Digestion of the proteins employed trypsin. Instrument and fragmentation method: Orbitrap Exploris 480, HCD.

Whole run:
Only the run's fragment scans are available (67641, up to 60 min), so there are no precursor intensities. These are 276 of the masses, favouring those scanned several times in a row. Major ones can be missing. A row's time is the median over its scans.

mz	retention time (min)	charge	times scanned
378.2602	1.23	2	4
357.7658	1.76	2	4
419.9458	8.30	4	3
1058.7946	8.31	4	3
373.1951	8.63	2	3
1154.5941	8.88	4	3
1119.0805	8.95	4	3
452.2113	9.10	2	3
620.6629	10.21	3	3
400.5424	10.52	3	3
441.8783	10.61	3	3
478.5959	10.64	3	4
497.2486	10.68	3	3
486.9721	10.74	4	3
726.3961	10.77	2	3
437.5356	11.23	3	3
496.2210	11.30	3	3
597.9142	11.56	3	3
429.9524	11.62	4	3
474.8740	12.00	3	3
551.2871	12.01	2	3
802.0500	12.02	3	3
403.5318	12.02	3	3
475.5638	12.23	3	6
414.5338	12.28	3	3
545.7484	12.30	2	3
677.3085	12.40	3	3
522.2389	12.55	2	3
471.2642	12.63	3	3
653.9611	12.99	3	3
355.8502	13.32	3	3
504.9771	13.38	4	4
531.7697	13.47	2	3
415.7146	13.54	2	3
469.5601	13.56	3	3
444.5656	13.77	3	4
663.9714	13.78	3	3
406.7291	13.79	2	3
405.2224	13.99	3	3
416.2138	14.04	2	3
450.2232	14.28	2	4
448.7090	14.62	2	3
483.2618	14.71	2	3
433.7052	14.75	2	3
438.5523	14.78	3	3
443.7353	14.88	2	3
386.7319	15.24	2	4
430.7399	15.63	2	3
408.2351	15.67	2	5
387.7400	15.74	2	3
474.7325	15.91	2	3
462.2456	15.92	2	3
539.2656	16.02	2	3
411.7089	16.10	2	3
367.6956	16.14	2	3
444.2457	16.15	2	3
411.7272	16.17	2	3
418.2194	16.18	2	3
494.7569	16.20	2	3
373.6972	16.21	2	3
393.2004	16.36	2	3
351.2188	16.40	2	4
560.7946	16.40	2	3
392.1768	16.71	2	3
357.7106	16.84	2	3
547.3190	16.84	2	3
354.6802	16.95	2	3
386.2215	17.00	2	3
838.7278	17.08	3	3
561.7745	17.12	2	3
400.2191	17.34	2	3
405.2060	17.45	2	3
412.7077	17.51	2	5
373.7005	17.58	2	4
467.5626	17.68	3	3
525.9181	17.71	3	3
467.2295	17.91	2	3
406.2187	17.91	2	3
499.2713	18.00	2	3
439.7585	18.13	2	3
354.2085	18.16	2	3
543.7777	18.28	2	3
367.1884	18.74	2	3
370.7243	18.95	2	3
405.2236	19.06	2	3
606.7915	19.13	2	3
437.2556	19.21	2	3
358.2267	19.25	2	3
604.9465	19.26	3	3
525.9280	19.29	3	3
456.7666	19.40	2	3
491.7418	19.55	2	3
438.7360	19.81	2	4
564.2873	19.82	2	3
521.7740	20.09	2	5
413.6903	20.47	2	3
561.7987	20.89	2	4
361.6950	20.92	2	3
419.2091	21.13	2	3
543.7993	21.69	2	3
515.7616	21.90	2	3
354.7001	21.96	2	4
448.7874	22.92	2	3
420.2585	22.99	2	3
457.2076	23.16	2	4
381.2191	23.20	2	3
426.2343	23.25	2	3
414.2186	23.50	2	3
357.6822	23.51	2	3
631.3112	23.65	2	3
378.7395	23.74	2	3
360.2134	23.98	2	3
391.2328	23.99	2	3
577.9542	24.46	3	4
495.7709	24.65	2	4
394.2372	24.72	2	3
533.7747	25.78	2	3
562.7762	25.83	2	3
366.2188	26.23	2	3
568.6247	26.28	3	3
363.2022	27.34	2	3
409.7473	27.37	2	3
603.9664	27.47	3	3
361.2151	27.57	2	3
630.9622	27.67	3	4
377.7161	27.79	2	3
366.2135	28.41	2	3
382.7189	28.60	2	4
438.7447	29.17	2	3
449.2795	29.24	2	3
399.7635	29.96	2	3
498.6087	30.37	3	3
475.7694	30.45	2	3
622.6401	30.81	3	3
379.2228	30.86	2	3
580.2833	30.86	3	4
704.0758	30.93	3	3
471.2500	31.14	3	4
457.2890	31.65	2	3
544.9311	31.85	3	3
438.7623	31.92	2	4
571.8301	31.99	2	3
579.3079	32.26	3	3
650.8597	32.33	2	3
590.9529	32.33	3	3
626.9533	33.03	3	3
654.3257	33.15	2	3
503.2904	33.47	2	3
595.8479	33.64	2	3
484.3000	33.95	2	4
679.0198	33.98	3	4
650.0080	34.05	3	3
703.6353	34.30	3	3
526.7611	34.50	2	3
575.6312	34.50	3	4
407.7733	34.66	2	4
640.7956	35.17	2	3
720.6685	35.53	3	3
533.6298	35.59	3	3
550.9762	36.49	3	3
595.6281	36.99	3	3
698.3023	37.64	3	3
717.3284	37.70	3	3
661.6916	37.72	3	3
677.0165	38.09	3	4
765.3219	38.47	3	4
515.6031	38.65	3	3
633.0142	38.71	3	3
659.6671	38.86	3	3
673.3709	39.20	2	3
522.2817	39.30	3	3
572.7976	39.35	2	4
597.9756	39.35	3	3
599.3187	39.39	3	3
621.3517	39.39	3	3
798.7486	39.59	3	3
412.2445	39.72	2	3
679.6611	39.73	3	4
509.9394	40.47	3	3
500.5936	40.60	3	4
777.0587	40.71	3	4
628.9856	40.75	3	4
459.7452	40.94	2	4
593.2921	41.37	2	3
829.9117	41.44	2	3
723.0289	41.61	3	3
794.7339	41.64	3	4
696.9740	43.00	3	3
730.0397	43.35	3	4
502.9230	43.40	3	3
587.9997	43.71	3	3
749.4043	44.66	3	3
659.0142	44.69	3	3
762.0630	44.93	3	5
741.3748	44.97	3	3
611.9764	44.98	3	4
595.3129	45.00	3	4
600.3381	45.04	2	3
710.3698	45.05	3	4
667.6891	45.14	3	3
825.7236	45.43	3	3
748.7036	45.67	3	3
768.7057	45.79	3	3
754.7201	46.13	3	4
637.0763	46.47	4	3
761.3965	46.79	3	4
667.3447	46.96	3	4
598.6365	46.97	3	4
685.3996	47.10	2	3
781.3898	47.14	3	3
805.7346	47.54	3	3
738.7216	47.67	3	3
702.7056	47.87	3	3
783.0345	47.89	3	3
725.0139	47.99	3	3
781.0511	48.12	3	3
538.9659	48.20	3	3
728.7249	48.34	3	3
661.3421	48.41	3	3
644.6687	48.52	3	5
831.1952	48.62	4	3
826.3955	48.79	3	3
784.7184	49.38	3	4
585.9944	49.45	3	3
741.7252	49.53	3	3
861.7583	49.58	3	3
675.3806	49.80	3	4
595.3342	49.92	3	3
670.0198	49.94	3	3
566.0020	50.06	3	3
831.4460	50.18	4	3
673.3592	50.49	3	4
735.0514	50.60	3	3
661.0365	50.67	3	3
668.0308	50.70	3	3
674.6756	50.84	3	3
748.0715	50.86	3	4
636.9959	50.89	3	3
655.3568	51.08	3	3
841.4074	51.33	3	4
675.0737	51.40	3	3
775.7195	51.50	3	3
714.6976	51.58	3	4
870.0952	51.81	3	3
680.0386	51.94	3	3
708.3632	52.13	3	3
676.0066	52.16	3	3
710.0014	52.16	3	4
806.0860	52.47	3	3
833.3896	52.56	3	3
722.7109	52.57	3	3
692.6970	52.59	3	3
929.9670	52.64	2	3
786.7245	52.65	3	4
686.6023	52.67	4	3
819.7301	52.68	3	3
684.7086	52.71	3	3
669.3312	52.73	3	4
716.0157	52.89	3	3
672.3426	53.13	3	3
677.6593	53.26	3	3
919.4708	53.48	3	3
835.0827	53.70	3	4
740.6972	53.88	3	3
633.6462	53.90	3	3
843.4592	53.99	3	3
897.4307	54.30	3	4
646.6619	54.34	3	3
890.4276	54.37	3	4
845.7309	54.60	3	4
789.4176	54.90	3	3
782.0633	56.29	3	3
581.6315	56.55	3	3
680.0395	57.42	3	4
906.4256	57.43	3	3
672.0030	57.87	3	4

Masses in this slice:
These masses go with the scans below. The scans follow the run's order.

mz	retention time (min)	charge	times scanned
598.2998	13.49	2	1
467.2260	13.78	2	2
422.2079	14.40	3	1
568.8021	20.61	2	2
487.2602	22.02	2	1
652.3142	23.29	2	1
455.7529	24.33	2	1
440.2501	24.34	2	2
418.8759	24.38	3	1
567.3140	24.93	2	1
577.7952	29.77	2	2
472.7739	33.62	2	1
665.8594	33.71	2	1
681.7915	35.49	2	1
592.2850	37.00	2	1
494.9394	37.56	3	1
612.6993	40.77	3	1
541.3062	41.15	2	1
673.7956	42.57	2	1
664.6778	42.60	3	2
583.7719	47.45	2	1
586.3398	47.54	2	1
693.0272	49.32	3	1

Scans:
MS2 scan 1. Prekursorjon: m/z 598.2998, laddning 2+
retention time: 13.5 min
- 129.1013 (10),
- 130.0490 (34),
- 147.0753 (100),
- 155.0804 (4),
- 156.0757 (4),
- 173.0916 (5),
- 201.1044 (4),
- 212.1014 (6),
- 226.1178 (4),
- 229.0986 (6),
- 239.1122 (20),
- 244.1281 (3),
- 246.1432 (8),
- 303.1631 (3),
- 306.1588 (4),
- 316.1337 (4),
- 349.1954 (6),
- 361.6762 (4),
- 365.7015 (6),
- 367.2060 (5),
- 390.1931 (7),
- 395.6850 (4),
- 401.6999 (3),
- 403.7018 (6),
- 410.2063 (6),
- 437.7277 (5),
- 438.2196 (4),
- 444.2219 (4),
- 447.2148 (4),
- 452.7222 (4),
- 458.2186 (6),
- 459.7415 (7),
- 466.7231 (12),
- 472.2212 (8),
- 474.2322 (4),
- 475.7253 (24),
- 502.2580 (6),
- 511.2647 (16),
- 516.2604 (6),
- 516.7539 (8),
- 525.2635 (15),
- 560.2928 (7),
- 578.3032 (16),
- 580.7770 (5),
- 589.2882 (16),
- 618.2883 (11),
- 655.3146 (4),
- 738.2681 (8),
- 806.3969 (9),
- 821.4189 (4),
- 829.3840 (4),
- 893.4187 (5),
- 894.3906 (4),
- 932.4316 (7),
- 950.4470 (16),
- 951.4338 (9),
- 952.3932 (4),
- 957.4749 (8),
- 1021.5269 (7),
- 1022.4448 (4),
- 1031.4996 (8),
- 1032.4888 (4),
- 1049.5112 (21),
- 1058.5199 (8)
Call: HTKPNPMSGVQ, almost certain
What each peak is: y1 = 147.08, y2 = 246.14, y3 = 303.16, y4 = 390.19, y6 = 618.29, y8 = 829.38, y9 = 957.47, y10 = 1058.52, b2 = 239.11, b3 = 367.21, b5 = 578.30, b7 = 806.40, b7²⁺ = 403.70, b8 = 893.42, b8²⁺ = 447.21, b9 = 950.45, b9²⁺ = 475.73, b10 = 1049.51, b10²⁺ = 525.26, y1-NH3 = 130.05, b3-H2O = 349.20, b5-H2O = 560.29, b9-H2O = 932.43, b9-H2O²⁺ = 466.72, b10-H2O = 1031.50, b10-NH3 = 1032.49, b10-H2O²⁺ = 516.26, b10-NH3²⁺ = 516.75, p-H2O²⁺ = 589.29, internal PM-CO = 201.10, internal PN = 212.10, internal SGV-H2O = 226.12, internal PM = 229.10, internal SGV = 244.13, internal PMSGV = 472.22

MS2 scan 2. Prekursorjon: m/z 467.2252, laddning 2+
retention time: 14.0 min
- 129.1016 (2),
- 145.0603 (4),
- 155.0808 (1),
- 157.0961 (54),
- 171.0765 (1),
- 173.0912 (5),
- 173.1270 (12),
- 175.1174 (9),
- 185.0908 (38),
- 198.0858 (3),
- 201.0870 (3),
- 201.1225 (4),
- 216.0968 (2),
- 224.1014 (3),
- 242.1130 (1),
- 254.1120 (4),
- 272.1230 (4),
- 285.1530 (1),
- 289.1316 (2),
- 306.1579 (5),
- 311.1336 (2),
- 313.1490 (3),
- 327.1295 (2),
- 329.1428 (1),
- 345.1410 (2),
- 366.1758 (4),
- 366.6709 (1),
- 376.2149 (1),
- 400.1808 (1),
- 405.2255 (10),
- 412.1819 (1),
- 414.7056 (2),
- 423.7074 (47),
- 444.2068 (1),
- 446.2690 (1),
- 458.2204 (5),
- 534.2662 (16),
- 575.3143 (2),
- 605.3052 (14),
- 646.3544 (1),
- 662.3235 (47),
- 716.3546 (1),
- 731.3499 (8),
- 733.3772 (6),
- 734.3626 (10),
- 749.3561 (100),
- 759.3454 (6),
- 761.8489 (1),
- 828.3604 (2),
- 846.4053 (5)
Call: SPSGAEVMR, almost certain
What each peak is: y1 = 175.12, y2 = 306.16, y3 = 405.23, y4 = 534.27, y5 = 605.31, y6 = 662.32, y7 = 749.36, y8 = 846.41, y8²⁺ = 423.71, b2 = 185.09, b3 = 272.12, b4 = 329.14, b5 = 400.18, y2-NH3 = 289.13, y7-H2O = 731.35, y7-H2O²⁺ = 366.18, y7-NH3²⁺ = 366.67, y8-H2O²⁺ = 414.71, b3-H2O = 254.11, b4-H2O = 311.13, a2 = 157.10, p-H2O²⁺ = 458.22, internal SG = 145.06, internal AE-CO = 173.09, internal SGA-H2O = 198.09, internal AE = 201.09, internal SGA = 216.10, internal PSG-H2O = 224.10, internal PSG = 242.11, internal PSGA = 313.15, internal SGAE = 345.14

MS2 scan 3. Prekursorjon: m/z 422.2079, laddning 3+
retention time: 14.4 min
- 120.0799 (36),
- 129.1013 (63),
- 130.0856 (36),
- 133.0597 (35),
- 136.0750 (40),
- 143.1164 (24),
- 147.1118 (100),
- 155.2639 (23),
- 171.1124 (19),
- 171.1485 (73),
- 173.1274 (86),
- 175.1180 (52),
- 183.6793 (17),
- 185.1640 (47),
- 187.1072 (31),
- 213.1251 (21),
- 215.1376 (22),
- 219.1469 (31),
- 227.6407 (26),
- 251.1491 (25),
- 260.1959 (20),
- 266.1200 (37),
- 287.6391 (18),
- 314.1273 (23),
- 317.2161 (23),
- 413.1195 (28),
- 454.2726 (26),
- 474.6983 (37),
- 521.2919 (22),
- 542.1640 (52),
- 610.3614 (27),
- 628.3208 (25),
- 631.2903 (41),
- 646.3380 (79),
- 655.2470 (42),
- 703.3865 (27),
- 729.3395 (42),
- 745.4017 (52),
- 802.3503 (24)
Call: DC(cam)HEIVGHAVK, almost certain
What each peak is: y1 = 147.11, y3 = 317.22, y4 = 454.27, y4²⁺ = 227.64, y6 = 610.36, b3 = 413.12, b4 = 542.16, b5 = 655.25, b8²⁺ = 474.70, y1-H2O = 129.10, y1-NH3 = 130.09

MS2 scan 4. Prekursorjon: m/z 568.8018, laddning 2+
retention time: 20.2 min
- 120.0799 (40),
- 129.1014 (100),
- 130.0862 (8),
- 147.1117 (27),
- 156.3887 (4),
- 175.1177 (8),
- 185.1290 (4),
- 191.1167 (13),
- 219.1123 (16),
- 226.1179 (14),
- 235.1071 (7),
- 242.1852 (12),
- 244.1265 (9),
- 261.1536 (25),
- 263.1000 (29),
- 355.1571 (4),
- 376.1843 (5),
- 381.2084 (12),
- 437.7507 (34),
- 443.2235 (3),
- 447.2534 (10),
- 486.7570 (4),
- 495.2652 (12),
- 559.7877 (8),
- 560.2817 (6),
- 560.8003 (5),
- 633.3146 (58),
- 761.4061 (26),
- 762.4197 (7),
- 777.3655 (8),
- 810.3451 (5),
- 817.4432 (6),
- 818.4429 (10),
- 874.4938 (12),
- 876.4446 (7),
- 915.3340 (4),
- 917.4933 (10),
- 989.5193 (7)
Call: FDLKGESVNK, almost certain
What each peak is: y1 = 147.11, y2 = 261.15, y4 = 447.25, y6 = 633.31, y7 = 761.41, y7²⁺ = 381.21, y8 = 874.49, y8²⁺ = 437.75, y9 = 989.52, y9²⁺ = 495.27, b2 = 263.10, b3 = 376.18, b7 = 777.37, b8 = 876.44, y1-H2O = 129.10, y1-NH3 = 130.09, y2-NH3 = 244.13, a2 = 235.11, p-H2O²⁺ = 559.79, p-NH3²⁺ = 560.28, internal LK = 242.19, imm. F = 120.08

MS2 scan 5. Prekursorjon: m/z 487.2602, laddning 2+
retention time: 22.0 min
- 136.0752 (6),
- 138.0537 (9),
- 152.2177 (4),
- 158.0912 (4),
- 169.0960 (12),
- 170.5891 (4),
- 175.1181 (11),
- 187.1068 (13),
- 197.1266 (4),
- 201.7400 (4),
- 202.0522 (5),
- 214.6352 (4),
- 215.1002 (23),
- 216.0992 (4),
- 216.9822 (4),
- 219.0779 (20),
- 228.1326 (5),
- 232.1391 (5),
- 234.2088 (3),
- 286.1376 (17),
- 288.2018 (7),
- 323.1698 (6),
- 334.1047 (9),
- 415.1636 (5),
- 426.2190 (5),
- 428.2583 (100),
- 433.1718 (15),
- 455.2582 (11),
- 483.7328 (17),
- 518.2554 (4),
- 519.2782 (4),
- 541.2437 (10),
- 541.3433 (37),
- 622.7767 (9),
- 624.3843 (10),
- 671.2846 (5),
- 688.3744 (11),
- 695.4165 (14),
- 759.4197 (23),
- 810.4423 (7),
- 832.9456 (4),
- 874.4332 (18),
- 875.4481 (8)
Call: VDAM(ox)IPVGR, almost certain
What each peak is: y1 = 175.12, y2 = 232.14, y4 = 428.26, y4²⁺ = 214.64, y5 = 541.34, y6 = 688.37, y7 = 759.42, y8 = 874.43, b2 = 215.10, b3 = 286.14, b4 = 433.17, y1-NH3 = 158.09, y7-CH4SO = 695.42, y8-CH4SO = 810.44, b4-H2O = 415.16, a2 = 187.11, p-CH4SO²⁺ = 455.26, internal PV = 197.13, internal AM(ox) = 219.08, internal DAM(ox) = 334.10

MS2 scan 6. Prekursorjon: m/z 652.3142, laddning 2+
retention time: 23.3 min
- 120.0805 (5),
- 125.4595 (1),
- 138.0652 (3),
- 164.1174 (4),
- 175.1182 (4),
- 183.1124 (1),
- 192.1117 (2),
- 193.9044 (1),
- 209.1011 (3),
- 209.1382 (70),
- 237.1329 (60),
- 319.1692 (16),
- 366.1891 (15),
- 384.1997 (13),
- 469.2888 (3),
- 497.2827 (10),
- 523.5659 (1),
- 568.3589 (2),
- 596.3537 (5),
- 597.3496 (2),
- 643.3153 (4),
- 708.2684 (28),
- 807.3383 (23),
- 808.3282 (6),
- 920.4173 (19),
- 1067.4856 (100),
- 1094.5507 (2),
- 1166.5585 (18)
Call: HVFLVGGC(cam)DGSR, almost certain
What each peak is: y1 = 175.12, y3 = 319.17, y7 = 708.27, y8 = 807.34, y9 = 920.42, y10 = 1067.49, y11 = 1166.56, b2 = 237.13, b3 = 384.20, b4 = 497.28, b5 = 596.35, b3-H2O = 366.19, a2 = 209.14, a4 = 469.29, a5 = 568.36, imm. F = 120.08

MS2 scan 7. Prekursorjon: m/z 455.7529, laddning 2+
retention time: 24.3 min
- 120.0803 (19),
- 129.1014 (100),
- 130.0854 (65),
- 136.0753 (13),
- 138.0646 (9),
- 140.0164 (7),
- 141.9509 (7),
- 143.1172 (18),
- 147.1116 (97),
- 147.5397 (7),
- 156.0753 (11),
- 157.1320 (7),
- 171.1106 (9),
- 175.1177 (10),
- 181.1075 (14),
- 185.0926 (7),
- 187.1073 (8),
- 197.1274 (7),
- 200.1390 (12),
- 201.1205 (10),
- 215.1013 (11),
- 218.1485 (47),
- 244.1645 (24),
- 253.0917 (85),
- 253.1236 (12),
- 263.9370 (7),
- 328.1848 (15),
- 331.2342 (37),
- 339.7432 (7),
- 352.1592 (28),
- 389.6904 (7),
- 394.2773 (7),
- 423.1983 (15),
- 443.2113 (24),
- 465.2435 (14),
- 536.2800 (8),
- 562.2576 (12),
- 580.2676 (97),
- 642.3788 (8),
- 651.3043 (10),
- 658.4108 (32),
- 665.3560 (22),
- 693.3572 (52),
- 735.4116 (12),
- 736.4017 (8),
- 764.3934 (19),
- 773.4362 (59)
Call: HDVLDLAK, almost certain
What each peak is: y1 = 147.11, y2 = 218.15, y3 = 331.23, y6 = 658.41, y7 = 773.44, b2 = 253.09, b3 = 352.16, b4 = 465.24, b5 = 580.27, b6 = 693.36, b7 = 764.39, y1-H2O = 129.10, y1-NH3 = 130.09, y2-H2O = 200.14, y2-NH3 = 201.12, b5-H2O = 562.26, a6 = 665.36, internal DV-CO = 187.11, internal DV = 215.10, internal DVL = 328.18, internal DVLD = 443.21

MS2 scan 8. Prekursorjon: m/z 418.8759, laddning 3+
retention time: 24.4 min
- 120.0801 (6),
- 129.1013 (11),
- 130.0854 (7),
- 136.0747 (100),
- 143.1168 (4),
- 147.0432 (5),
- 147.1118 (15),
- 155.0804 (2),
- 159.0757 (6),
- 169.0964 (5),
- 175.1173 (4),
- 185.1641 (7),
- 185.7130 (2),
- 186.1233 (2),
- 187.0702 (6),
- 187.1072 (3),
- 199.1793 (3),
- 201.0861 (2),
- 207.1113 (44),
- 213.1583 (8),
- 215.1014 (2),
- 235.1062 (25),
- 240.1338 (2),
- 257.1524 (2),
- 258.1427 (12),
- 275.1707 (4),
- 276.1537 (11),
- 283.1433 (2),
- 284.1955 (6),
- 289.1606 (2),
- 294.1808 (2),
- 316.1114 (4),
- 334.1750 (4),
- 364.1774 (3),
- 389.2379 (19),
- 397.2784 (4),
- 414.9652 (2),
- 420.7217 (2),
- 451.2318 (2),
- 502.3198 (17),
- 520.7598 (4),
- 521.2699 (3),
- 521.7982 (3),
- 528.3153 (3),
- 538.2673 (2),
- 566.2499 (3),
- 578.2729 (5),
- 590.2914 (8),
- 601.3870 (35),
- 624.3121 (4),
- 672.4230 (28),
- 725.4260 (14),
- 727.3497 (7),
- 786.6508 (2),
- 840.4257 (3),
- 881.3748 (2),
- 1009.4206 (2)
Call: VDAELHWEQK, highly likely
What each peak is: y1 = 147.11, y2 = 275.17, y4 = 590.29, y5 = 727.35, y5²⁺ = 364.18, y6 = 840.43, y6²⁺ = 420.72, y8²⁺ = 520.76, y9²⁺ = 578.27, b2 = 215.10, y1-H2O = 129.10, y1-NH3 = 130.09, a2 = 187.11, a3 = 258.14

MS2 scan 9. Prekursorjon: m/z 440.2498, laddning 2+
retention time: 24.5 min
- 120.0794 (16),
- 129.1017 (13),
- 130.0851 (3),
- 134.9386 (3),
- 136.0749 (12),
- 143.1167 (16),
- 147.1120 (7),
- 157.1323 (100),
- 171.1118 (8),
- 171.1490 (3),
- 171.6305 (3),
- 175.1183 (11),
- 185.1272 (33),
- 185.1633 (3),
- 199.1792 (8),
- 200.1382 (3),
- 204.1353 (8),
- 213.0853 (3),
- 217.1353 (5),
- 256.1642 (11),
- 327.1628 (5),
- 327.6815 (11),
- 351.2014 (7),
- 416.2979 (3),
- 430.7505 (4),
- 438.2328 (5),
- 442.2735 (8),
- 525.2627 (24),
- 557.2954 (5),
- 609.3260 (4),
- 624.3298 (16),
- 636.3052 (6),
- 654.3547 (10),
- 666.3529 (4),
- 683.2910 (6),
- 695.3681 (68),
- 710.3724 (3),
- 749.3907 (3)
Call: AIAVSSFGK, almost certain
What each peak is: y1 = 147.11, y2 = 204.14, y3 = 351.20, y4 = 438.23, y5 = 525.26, y6 = 624.33, y7 = 695.37, b2 = 185.13, b3 = 256.16, y1-H2O = 129.10, y1-NH3 = 130.09, a2 = 157.13, internal AV-CO = 143.12, internal AV = 171.11, imm. F = 120.08

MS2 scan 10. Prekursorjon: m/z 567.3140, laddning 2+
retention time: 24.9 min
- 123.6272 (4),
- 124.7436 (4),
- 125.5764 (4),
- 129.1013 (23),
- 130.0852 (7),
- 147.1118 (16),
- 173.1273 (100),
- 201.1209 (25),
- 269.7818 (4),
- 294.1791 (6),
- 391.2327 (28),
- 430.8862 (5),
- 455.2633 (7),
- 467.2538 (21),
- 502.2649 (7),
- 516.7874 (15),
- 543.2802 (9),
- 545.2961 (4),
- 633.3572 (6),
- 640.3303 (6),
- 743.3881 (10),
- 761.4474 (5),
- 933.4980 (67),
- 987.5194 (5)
Call: TVGDKLEPFK, almost certain
What each peak is: y1 = 147.11, y2 = 294.18, y3 = 391.23, y5 = 633.36, y6 = 761.45, y8 = 933.50, y8²⁺ = 467.25, y9²⁺ = 516.79, b2 = 201.12, b7 = 743.39, y1-H2O = 129.10, y1-NH3 = 130.09, y4-H2O = 502.26, a2 = 173.13

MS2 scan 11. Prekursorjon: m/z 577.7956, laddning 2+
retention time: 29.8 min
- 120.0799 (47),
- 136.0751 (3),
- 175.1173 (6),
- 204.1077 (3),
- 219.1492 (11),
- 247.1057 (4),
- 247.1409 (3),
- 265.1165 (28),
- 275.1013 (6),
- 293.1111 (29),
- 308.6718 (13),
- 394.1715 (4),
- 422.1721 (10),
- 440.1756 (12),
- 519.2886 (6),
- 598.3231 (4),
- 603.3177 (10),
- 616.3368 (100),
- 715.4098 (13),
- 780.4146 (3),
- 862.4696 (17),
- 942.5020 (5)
Call: EYFVPSASVR, almost certain
What each peak is: y1 = 175.12, y5 = 519.29, y6 = 616.34, y6²⁺ = 308.67, y7 = 715.41, y8 = 862.47, b2 = 293.11, b3 = 440.18, y6-H2O = 598.32, b2-H2O = 275.10, b3-H2O = 422.17, a2 = 265.12, internal FV-CO = 219.15, internal FV = 247.14, imm. F = 120.08, imm. Y = 136.08

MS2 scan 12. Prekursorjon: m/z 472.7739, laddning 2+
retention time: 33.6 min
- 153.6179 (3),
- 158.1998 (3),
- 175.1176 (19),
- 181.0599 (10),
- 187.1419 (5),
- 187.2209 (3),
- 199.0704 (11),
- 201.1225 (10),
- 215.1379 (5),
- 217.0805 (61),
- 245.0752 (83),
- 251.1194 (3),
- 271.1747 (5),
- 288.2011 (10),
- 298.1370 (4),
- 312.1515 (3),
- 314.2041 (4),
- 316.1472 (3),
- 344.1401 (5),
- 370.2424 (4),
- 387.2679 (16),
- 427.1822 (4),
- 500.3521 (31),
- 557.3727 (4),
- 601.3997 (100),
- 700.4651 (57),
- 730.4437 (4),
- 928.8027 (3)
Call: DEVTLVLR, almost certain
What each peak is: y1 = 175.12, y2 = 288.20, y3 = 387.27, y4 = 500.35, y5 = 601.40, y6 = 700.47, b2 = 245.08, b3 = 344.14, y2-NH3 = 271.17, y3-NH3 = 370.24, b4-H2O = 427.18, a2 = 217.08, a3 = 316.15, internal TL-CO = 187.14, internal VT = 201.12, internal TL = 215.14, internal VTL = 314.20

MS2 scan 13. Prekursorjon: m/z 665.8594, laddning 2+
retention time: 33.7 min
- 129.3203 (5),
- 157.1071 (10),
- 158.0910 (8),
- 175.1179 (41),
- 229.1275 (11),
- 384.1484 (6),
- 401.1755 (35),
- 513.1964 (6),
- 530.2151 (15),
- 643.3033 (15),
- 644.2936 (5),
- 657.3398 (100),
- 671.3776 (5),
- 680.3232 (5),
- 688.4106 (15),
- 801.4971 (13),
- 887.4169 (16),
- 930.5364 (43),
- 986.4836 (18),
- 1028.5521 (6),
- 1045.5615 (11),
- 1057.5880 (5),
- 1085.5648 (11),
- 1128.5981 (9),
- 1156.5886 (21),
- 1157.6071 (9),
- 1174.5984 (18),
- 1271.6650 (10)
Call: REDEIPFVVAR, almost certain
What each peak is: y1 = 175.12, y6 = 688.41, y7 = 801.50, y8 = 930.54, y9 = 1045.56, y10 = 1174.60, b3 = 401.18, b4 = 530.22, b5 = 643.30, b7 = 887.42, b8 = 986.48, b9 = 1085.56, b10 = 1156.59, y1-H2O = 157.11, y1-NH3 = 158.09, y2-NH3 = 229.13, y6-NH3 = 671.38, y9-NH3 = 1028.55, b3-NH3 = 384.15, b4-NH3 = 513.20, a10 = 1128.60, p-NH3²⁺ = 657.34

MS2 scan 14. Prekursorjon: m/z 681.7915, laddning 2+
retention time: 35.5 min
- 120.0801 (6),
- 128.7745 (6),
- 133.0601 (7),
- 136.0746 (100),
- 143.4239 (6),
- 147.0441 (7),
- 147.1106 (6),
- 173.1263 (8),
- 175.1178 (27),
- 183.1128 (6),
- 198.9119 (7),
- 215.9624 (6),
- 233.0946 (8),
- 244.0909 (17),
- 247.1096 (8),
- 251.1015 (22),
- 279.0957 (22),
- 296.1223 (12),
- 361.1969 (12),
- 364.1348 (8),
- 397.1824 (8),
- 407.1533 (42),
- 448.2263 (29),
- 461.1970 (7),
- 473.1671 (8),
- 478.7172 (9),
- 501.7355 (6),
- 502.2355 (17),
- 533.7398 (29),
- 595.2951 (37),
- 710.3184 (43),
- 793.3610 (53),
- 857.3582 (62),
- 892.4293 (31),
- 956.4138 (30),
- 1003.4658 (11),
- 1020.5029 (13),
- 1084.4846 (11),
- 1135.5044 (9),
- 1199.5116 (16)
Call: YDQVM(ox)DFSWR, almost certain
What each peak is: y1 = 175.12, y2 = 361.20, y3 = 448.23, y4 = 595.30, y5 = 710.32, y6 = 857.36, y7 = 956.41, y7²⁺ = 478.72, y8 = 1084.48, y9 = 1199.51, b2 = 279.10, b3 = 407.15, y6-CH4SO = 793.36, y7-CH4SO = 892.43, y8-H2O²⁺ = 533.74, y9-CH4SO = 1135.50, a2 = 251.10, internal DQ = 244.09, internal VM(ox) = 247.11, imm. F = 120.08, imm. Y = 136.07

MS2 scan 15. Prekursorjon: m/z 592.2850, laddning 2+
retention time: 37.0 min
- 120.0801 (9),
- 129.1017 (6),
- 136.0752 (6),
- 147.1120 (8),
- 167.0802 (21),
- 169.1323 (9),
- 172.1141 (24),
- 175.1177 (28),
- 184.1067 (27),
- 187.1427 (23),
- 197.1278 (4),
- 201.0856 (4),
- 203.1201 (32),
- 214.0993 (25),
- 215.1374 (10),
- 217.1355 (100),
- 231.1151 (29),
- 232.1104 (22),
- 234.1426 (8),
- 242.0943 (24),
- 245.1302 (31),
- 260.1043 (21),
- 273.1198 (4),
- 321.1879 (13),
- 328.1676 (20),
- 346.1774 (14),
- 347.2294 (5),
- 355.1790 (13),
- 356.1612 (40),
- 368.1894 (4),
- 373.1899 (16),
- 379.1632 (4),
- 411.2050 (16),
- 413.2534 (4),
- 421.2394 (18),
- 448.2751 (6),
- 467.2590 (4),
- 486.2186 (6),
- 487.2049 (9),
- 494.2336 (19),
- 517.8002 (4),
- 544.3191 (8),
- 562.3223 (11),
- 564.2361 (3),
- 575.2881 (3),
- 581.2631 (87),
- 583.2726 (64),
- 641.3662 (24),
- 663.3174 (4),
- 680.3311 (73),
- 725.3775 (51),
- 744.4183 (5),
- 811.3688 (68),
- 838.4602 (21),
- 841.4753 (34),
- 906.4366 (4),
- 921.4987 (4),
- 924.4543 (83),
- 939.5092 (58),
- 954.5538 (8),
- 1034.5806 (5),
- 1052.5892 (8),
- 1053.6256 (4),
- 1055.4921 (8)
Call: QMLMVSGFDR, almost certain
What each peak is: y1 = 175.12, y4 = 494.23, y5 = 581.26, y6 = 680.33, y7 = 811.37, y8 = 924.45, y9 = 1055.49, b2 = 260.10, b3 = 373.19, y2-NH3 = 273.12, y5-NH3 = 564.24, y8-H2O = 906.44, b2-H2O = 242.09, b3-H2O = 355.18, b3-NH3 = 356.16, b4-H2O = 486.22, b4-NH3 = 487.20, a2 = 232.11, p-H2O²⁺ = 583.27, internal MV-CO = 203.12, internal ML-CO = 217.14, internal MV = 231.12, internal ML = 245.13, imm. F = 120.08

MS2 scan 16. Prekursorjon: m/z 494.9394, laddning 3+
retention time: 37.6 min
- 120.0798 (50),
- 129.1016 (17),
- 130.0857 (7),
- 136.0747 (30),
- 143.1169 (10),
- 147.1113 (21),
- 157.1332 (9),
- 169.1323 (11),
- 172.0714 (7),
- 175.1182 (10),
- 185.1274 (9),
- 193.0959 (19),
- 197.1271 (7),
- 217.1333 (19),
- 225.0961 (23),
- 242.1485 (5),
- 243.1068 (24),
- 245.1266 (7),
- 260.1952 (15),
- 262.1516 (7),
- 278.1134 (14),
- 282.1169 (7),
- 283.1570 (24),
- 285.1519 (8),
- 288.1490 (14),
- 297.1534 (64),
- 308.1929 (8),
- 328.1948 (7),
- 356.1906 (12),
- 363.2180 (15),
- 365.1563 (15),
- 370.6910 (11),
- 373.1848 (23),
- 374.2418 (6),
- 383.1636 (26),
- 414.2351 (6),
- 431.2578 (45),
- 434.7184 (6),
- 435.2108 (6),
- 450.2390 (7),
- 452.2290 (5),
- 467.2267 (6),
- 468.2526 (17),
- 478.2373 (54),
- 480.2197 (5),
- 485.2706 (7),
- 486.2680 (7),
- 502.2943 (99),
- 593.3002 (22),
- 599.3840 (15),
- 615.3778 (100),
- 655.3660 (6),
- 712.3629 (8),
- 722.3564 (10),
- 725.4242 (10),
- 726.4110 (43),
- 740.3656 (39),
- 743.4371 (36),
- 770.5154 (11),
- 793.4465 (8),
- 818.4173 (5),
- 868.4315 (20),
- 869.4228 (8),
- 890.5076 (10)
Call: SHGTLPFQLAGNLK, almost certain
What each peak is: y1 = 147.11, y2 = 260.20, y3 = 374.24, y4 = 431.26, y5 = 502.29, y6 = 615.38, y6²⁺ = 308.19, y7 = 743.44, y8 = 890.51, b2 = 225.10, b3 = 282.12, b4 = 383.16, b6 = 593.30, b6²⁺ = 297.15, b7 = 740.37, b7²⁺ = 370.69, b8 = 868.43, b8²⁺ = 434.72, y1-H2O = 129.10, y1-NH3 = 130.09, y4-NH3 = 414.24, y5-NH3 = 485.27, y7-NH3 = 726.41, b4-H2O = 365.16, b5-H2O = 478.24, b6-H2O²⁺ = 288.15, b7-H2O = 722.36, internal LA-CO = 157.13, internal GN = 172.07, internal LA = 185.13, internal PF-CO = 217.13, internal QL = 242.15, internal AGN = 243.11, internal PF = 245.13, internal GNL = 285.15, internal LAGN = 356.19, internal PFQ = 373.18, internal LPFQ = 486.27, imm. F = 120.08

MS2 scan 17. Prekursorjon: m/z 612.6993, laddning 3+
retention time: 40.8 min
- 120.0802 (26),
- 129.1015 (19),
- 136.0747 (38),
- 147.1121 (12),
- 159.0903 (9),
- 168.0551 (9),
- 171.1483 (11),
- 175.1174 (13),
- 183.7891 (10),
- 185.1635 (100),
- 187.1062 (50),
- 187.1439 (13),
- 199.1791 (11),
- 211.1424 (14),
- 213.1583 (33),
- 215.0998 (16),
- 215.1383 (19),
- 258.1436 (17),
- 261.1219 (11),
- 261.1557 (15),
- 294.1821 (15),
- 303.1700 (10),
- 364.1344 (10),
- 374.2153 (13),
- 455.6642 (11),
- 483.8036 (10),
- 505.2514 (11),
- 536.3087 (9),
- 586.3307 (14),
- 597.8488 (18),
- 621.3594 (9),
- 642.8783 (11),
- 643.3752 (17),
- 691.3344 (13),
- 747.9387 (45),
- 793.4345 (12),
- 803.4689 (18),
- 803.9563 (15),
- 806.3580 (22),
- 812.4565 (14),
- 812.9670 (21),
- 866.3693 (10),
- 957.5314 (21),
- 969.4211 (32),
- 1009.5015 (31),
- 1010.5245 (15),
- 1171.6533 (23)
Call: VIEPLITLGKEPTLANK, almost certain
What each peak is: y1 = 147.11, y2 = 261.16, y6 = 643.38, y9 = 957.53, y11 = 1171.65, y11²⁺ = 586.33, y12²⁺ = 642.88, y14²⁺ = 747.94, y15²⁺ = 812.46, b2 = 213.16, y1-H2O = 129.10, y15-H2O²⁺ = 803.47, y15-NH3²⁺ = 803.96, a2 = 185.16

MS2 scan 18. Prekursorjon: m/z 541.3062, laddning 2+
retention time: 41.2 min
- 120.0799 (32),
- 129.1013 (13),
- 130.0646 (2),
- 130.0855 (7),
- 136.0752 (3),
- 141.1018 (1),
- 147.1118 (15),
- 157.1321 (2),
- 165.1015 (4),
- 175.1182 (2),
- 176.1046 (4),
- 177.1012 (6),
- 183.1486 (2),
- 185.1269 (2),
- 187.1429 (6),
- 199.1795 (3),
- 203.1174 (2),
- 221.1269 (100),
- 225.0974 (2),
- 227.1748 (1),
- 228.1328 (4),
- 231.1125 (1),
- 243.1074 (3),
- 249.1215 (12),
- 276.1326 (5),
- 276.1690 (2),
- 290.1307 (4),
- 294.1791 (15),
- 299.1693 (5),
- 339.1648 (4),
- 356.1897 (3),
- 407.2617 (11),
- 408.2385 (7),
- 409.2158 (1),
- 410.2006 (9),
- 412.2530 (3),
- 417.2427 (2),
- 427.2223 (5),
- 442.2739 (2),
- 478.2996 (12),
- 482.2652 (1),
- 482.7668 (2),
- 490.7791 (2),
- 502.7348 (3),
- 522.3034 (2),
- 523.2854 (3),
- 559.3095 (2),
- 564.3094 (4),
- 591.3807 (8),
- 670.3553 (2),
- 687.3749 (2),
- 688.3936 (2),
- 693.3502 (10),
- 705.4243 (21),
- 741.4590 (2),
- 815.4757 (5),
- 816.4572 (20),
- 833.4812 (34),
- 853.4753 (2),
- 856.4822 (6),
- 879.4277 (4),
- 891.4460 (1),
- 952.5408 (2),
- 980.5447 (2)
Call: TFQNLALFK, highly likely; alternatively TFQNIALFK, less likely
What each peak is, taking the likeliest candidate: y1 = 147.11, y2 = 294.18, y3 = 407.26, y4 = 478.30, y5 = 591.38, y6 = 705.42, y7 = 833.48, y7²⁺ = 417.24, y8 = 980.54, y8²⁺ = 490.78, b2 = 249.12, y1-H2O = 129.10, y1-NH3 = 130.09, y2-H2O = 276.17, y6-NH3 = 688.39, y7-NH3 = 816.46, y8-NH3²⁺ = 482.27, b2-H2O = 231.11, a2 = 221.13, internal LA-CO = 157.13, internal LA = 185.13, internal NL = 228.13, internal QN = 243.11, internal FQ = 276.13, internal NLA = 299.17, internal QNL = 356.19, internal NLAL = 412.25, imm. F = 120.08, y8-NH3²⁺ isotope = 482.77

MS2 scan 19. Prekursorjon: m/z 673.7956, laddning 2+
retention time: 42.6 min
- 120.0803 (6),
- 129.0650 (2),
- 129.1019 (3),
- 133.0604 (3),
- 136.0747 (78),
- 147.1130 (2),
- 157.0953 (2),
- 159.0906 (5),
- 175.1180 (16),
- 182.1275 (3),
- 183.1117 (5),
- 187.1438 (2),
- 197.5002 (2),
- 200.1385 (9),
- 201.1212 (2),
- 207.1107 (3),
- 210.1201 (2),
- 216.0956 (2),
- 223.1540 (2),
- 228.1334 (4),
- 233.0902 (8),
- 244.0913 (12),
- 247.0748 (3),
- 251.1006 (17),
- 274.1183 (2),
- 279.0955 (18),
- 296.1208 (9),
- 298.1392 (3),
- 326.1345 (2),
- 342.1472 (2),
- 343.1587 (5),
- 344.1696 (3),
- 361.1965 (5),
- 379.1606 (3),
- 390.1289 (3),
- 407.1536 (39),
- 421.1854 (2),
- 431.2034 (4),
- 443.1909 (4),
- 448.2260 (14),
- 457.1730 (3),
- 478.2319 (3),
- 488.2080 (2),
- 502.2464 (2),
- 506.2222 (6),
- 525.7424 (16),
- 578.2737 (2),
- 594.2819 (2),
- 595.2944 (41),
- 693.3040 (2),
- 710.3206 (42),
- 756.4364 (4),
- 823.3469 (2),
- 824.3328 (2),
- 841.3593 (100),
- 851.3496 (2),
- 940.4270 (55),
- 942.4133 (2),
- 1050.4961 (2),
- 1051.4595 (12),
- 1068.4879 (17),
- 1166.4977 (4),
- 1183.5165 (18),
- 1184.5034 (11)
Relative to scan 14, this peptide measures about 15.99 Da lighter. Recurring here: that scan's b2, b3, y1, y2, y3, y4 and y5. Shifted by that mass: scan 14's y6 to 841.36, y7 to 940.43, y8 to 1068.49, y9 to 1183.52.
Call: YDQVMDFSWR, almost certain
What each peak is: y1 = 175.12, y2 = 361.20, y3 = 448.23, y4 = 595.29, y5 = 710.32, y6 = 841.36, y6²⁺ = 421.19, y7 = 940.43, y8 = 1068.49, y9 = 1183.52, b2 = 279.10, b3 = 407.15, b4 = 506.22, y2-NH3 = 344.17, y3-NH3 = 431.20, y4-NH3 = 578.27, y6-H2O = 823.35, y6-NH3 = 824.33, y8-NH3 = 1051.46, y8-H2O²⁺ = 525.74, b3-NH3 = 390.13, b4-H2O = 488.21, a2 = 251.10, a3 = 379.16, internal QV-CO = 200.14, internal DQ-CO = 216.10, internal QV = 228.13, internal DQ = 244.09, internal MD = 247.07, internal SW = 274.12, internal DQV = 343.16, imm. F = 120.08, imm. Y = 136.07, imm. W = 159.09

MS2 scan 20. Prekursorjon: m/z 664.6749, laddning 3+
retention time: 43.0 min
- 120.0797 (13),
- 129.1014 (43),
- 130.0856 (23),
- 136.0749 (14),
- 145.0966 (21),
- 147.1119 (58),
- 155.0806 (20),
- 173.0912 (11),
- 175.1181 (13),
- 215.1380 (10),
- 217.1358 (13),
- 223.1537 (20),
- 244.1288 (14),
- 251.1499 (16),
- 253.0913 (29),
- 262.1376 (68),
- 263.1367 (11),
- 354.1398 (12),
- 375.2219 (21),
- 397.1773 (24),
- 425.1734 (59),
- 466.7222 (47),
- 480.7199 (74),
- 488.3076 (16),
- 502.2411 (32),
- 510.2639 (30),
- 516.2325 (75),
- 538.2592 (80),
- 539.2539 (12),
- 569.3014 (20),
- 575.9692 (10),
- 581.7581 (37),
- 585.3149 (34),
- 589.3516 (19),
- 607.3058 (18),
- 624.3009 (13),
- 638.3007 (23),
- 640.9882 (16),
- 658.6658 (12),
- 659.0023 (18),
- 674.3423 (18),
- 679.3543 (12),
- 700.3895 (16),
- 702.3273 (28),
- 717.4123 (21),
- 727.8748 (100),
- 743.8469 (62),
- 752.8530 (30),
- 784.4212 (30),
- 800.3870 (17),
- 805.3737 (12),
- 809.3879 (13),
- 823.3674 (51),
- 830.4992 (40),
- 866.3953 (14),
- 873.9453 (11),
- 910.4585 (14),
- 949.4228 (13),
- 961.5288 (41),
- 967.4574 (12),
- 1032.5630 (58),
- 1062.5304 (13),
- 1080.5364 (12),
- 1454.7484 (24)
Call: ATDHIPGMHAMIQTLIDK, almost certain
What each peak is: y1 = 147.11, y2 = 262.14, y3 = 375.22, y4 = 488.31, y5 = 589.35, y6 = 717.41, y7 = 830.50, y8 = 961.53, y9 = 1032.56, y10²⁺ = 585.31, y12²⁺ = 679.35, y13 = 1454.75, y13²⁺ = 727.87, y14²⁺ = 784.42, y16²⁺ = 910.46, y16³⁺ = 607.31, y17³⁺ = 640.99, b2 = 173.09, b4 = 425.17, b5 = 538.26, b8 = 823.37, b9²⁺ = 480.72, b10²⁺ = 516.23, b11²⁺ = 581.76, b12²⁺ = 638.30, b13²⁺ = 702.33, b14²⁺ = 752.85, b15²⁺ = 809.39, y1-H2O = 129.10, y1-NH3 = 130.09, y2-H2O = 244.13, y6-NH3 = 700.39, b2-H2O = 155.08, b8-H2O = 805.37, b14-H2O²⁺ = 743.85, b15-H2O²⁺ = 800.39, a2 = 145.10, a5 = 510.26, p-H2O³⁺ = 658.67, p-NH3³⁺ = 659.00, internal TL = 215.14, internal HI-CO = 223.15, internal HI = 251.15, internal DH = 253.09, internal TDH = 354.14

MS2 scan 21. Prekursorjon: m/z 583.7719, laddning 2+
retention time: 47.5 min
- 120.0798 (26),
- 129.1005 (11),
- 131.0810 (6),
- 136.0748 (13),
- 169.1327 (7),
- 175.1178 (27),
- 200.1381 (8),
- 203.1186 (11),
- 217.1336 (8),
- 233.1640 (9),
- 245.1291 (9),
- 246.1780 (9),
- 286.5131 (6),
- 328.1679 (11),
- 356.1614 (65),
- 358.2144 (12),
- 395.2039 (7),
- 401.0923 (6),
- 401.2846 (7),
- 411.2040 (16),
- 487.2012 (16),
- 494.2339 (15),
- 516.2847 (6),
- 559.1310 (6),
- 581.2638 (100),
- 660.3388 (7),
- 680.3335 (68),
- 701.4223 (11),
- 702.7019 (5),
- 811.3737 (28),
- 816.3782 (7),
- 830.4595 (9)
Against scan 15, the neutral mass is about 17.03 Da lighter. Shared peaks include that scan's y1, y4, y5, y6 and y7. Moved by the same mass: that scan's b3 to 356.16.
Call: (pyro)-QMLMVSGFDR, almost certain
What each peak is: y1 = 175.12, y4 = 494.23, y5 = 581.26, y6 = 680.33, y7 = 811.37, b3 = 356.16, b4 = 487.20, a3 = 328.17, internal ML-CO = 217.13, internal ML = 245.13, imm. F = 120.08

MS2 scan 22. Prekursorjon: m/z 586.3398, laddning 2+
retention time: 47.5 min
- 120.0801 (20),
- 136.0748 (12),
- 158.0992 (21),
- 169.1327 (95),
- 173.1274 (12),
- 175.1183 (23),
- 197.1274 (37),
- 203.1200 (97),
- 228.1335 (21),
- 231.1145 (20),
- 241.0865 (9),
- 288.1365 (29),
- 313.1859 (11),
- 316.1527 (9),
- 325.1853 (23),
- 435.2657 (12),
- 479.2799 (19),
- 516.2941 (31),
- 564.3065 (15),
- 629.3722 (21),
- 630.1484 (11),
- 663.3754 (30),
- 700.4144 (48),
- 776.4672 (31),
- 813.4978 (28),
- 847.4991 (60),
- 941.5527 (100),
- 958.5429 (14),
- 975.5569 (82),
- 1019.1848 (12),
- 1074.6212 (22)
Call: MVGALALPLMR, almost certain
What each peak is: y1 = 175.12, y4 = 516.29, y5 = 629.37, y6 = 700.41, y7 = 813.50, y9 = 941.55, b2 = 231.11, b3 = 288.14, a2 = 203.12, internal VGA = 228.13, internal GALA = 313.19

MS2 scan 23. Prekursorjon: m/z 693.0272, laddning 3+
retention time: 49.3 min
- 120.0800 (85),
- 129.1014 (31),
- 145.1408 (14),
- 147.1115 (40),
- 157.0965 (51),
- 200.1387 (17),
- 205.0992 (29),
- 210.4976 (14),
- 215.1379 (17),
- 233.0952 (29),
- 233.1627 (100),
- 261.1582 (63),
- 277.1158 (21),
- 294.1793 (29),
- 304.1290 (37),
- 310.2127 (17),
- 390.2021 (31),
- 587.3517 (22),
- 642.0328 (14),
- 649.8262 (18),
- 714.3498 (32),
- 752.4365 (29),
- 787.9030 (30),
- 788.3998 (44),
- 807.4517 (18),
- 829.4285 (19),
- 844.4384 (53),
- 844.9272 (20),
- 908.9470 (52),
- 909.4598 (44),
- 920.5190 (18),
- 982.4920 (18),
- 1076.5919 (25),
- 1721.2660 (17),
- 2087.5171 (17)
Call: LFELFEEAERPEPPVFK, almost certain
What each peak is: y1 = 147.11, y2 = 294.18, y5 = 587.35, y11²⁺ = 649.83, y12²⁺ = 714.35, y13²⁺ = 787.90, y14²⁺ = 844.44, y15²⁺ = 908.95, y16²⁺ = 982.49, b2 = 261.16, b3 = 390.20, y1-H2O = 129.10, a2 = 233.16, internal FE = 277.12, imm. F = 120.08, y13²⁺ isotope = 788.40

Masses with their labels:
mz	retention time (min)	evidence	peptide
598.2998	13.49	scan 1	HTKPNPMSGVQ
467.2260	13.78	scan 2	SPSGAEVMR
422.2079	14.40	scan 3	DC(cam)HEIVGHAVK
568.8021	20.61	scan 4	FDLKGESVNK
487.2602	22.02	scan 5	VDAM(ox)IPVGR
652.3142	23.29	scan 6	HVFLVGGC(cam)DGSR
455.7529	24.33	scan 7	HDVLDLAK
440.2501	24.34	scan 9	AIAVSSFGK
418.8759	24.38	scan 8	VDAELHWEQK
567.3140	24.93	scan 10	TVGDKLEPFK
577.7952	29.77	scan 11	EYFVPSASVR
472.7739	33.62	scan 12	DEVTLVLR
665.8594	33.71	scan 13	REDEIPFVVAR
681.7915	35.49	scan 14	YDQVM(ox)DFSWR
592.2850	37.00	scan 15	QMLMVSGFDR
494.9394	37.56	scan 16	SHGTLPFQLAGNLK
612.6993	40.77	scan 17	VIEPLITLGKEPTLANK
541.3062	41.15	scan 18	TFQNLALFK
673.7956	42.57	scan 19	YDQVMDFSWR
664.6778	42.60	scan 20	ATDHIPGMHAMIQTLIDK
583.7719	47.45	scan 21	(pyro)-QMLMVSGFDR
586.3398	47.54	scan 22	MVGALALPLMR
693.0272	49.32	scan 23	LFELFEEAERPEPPVFK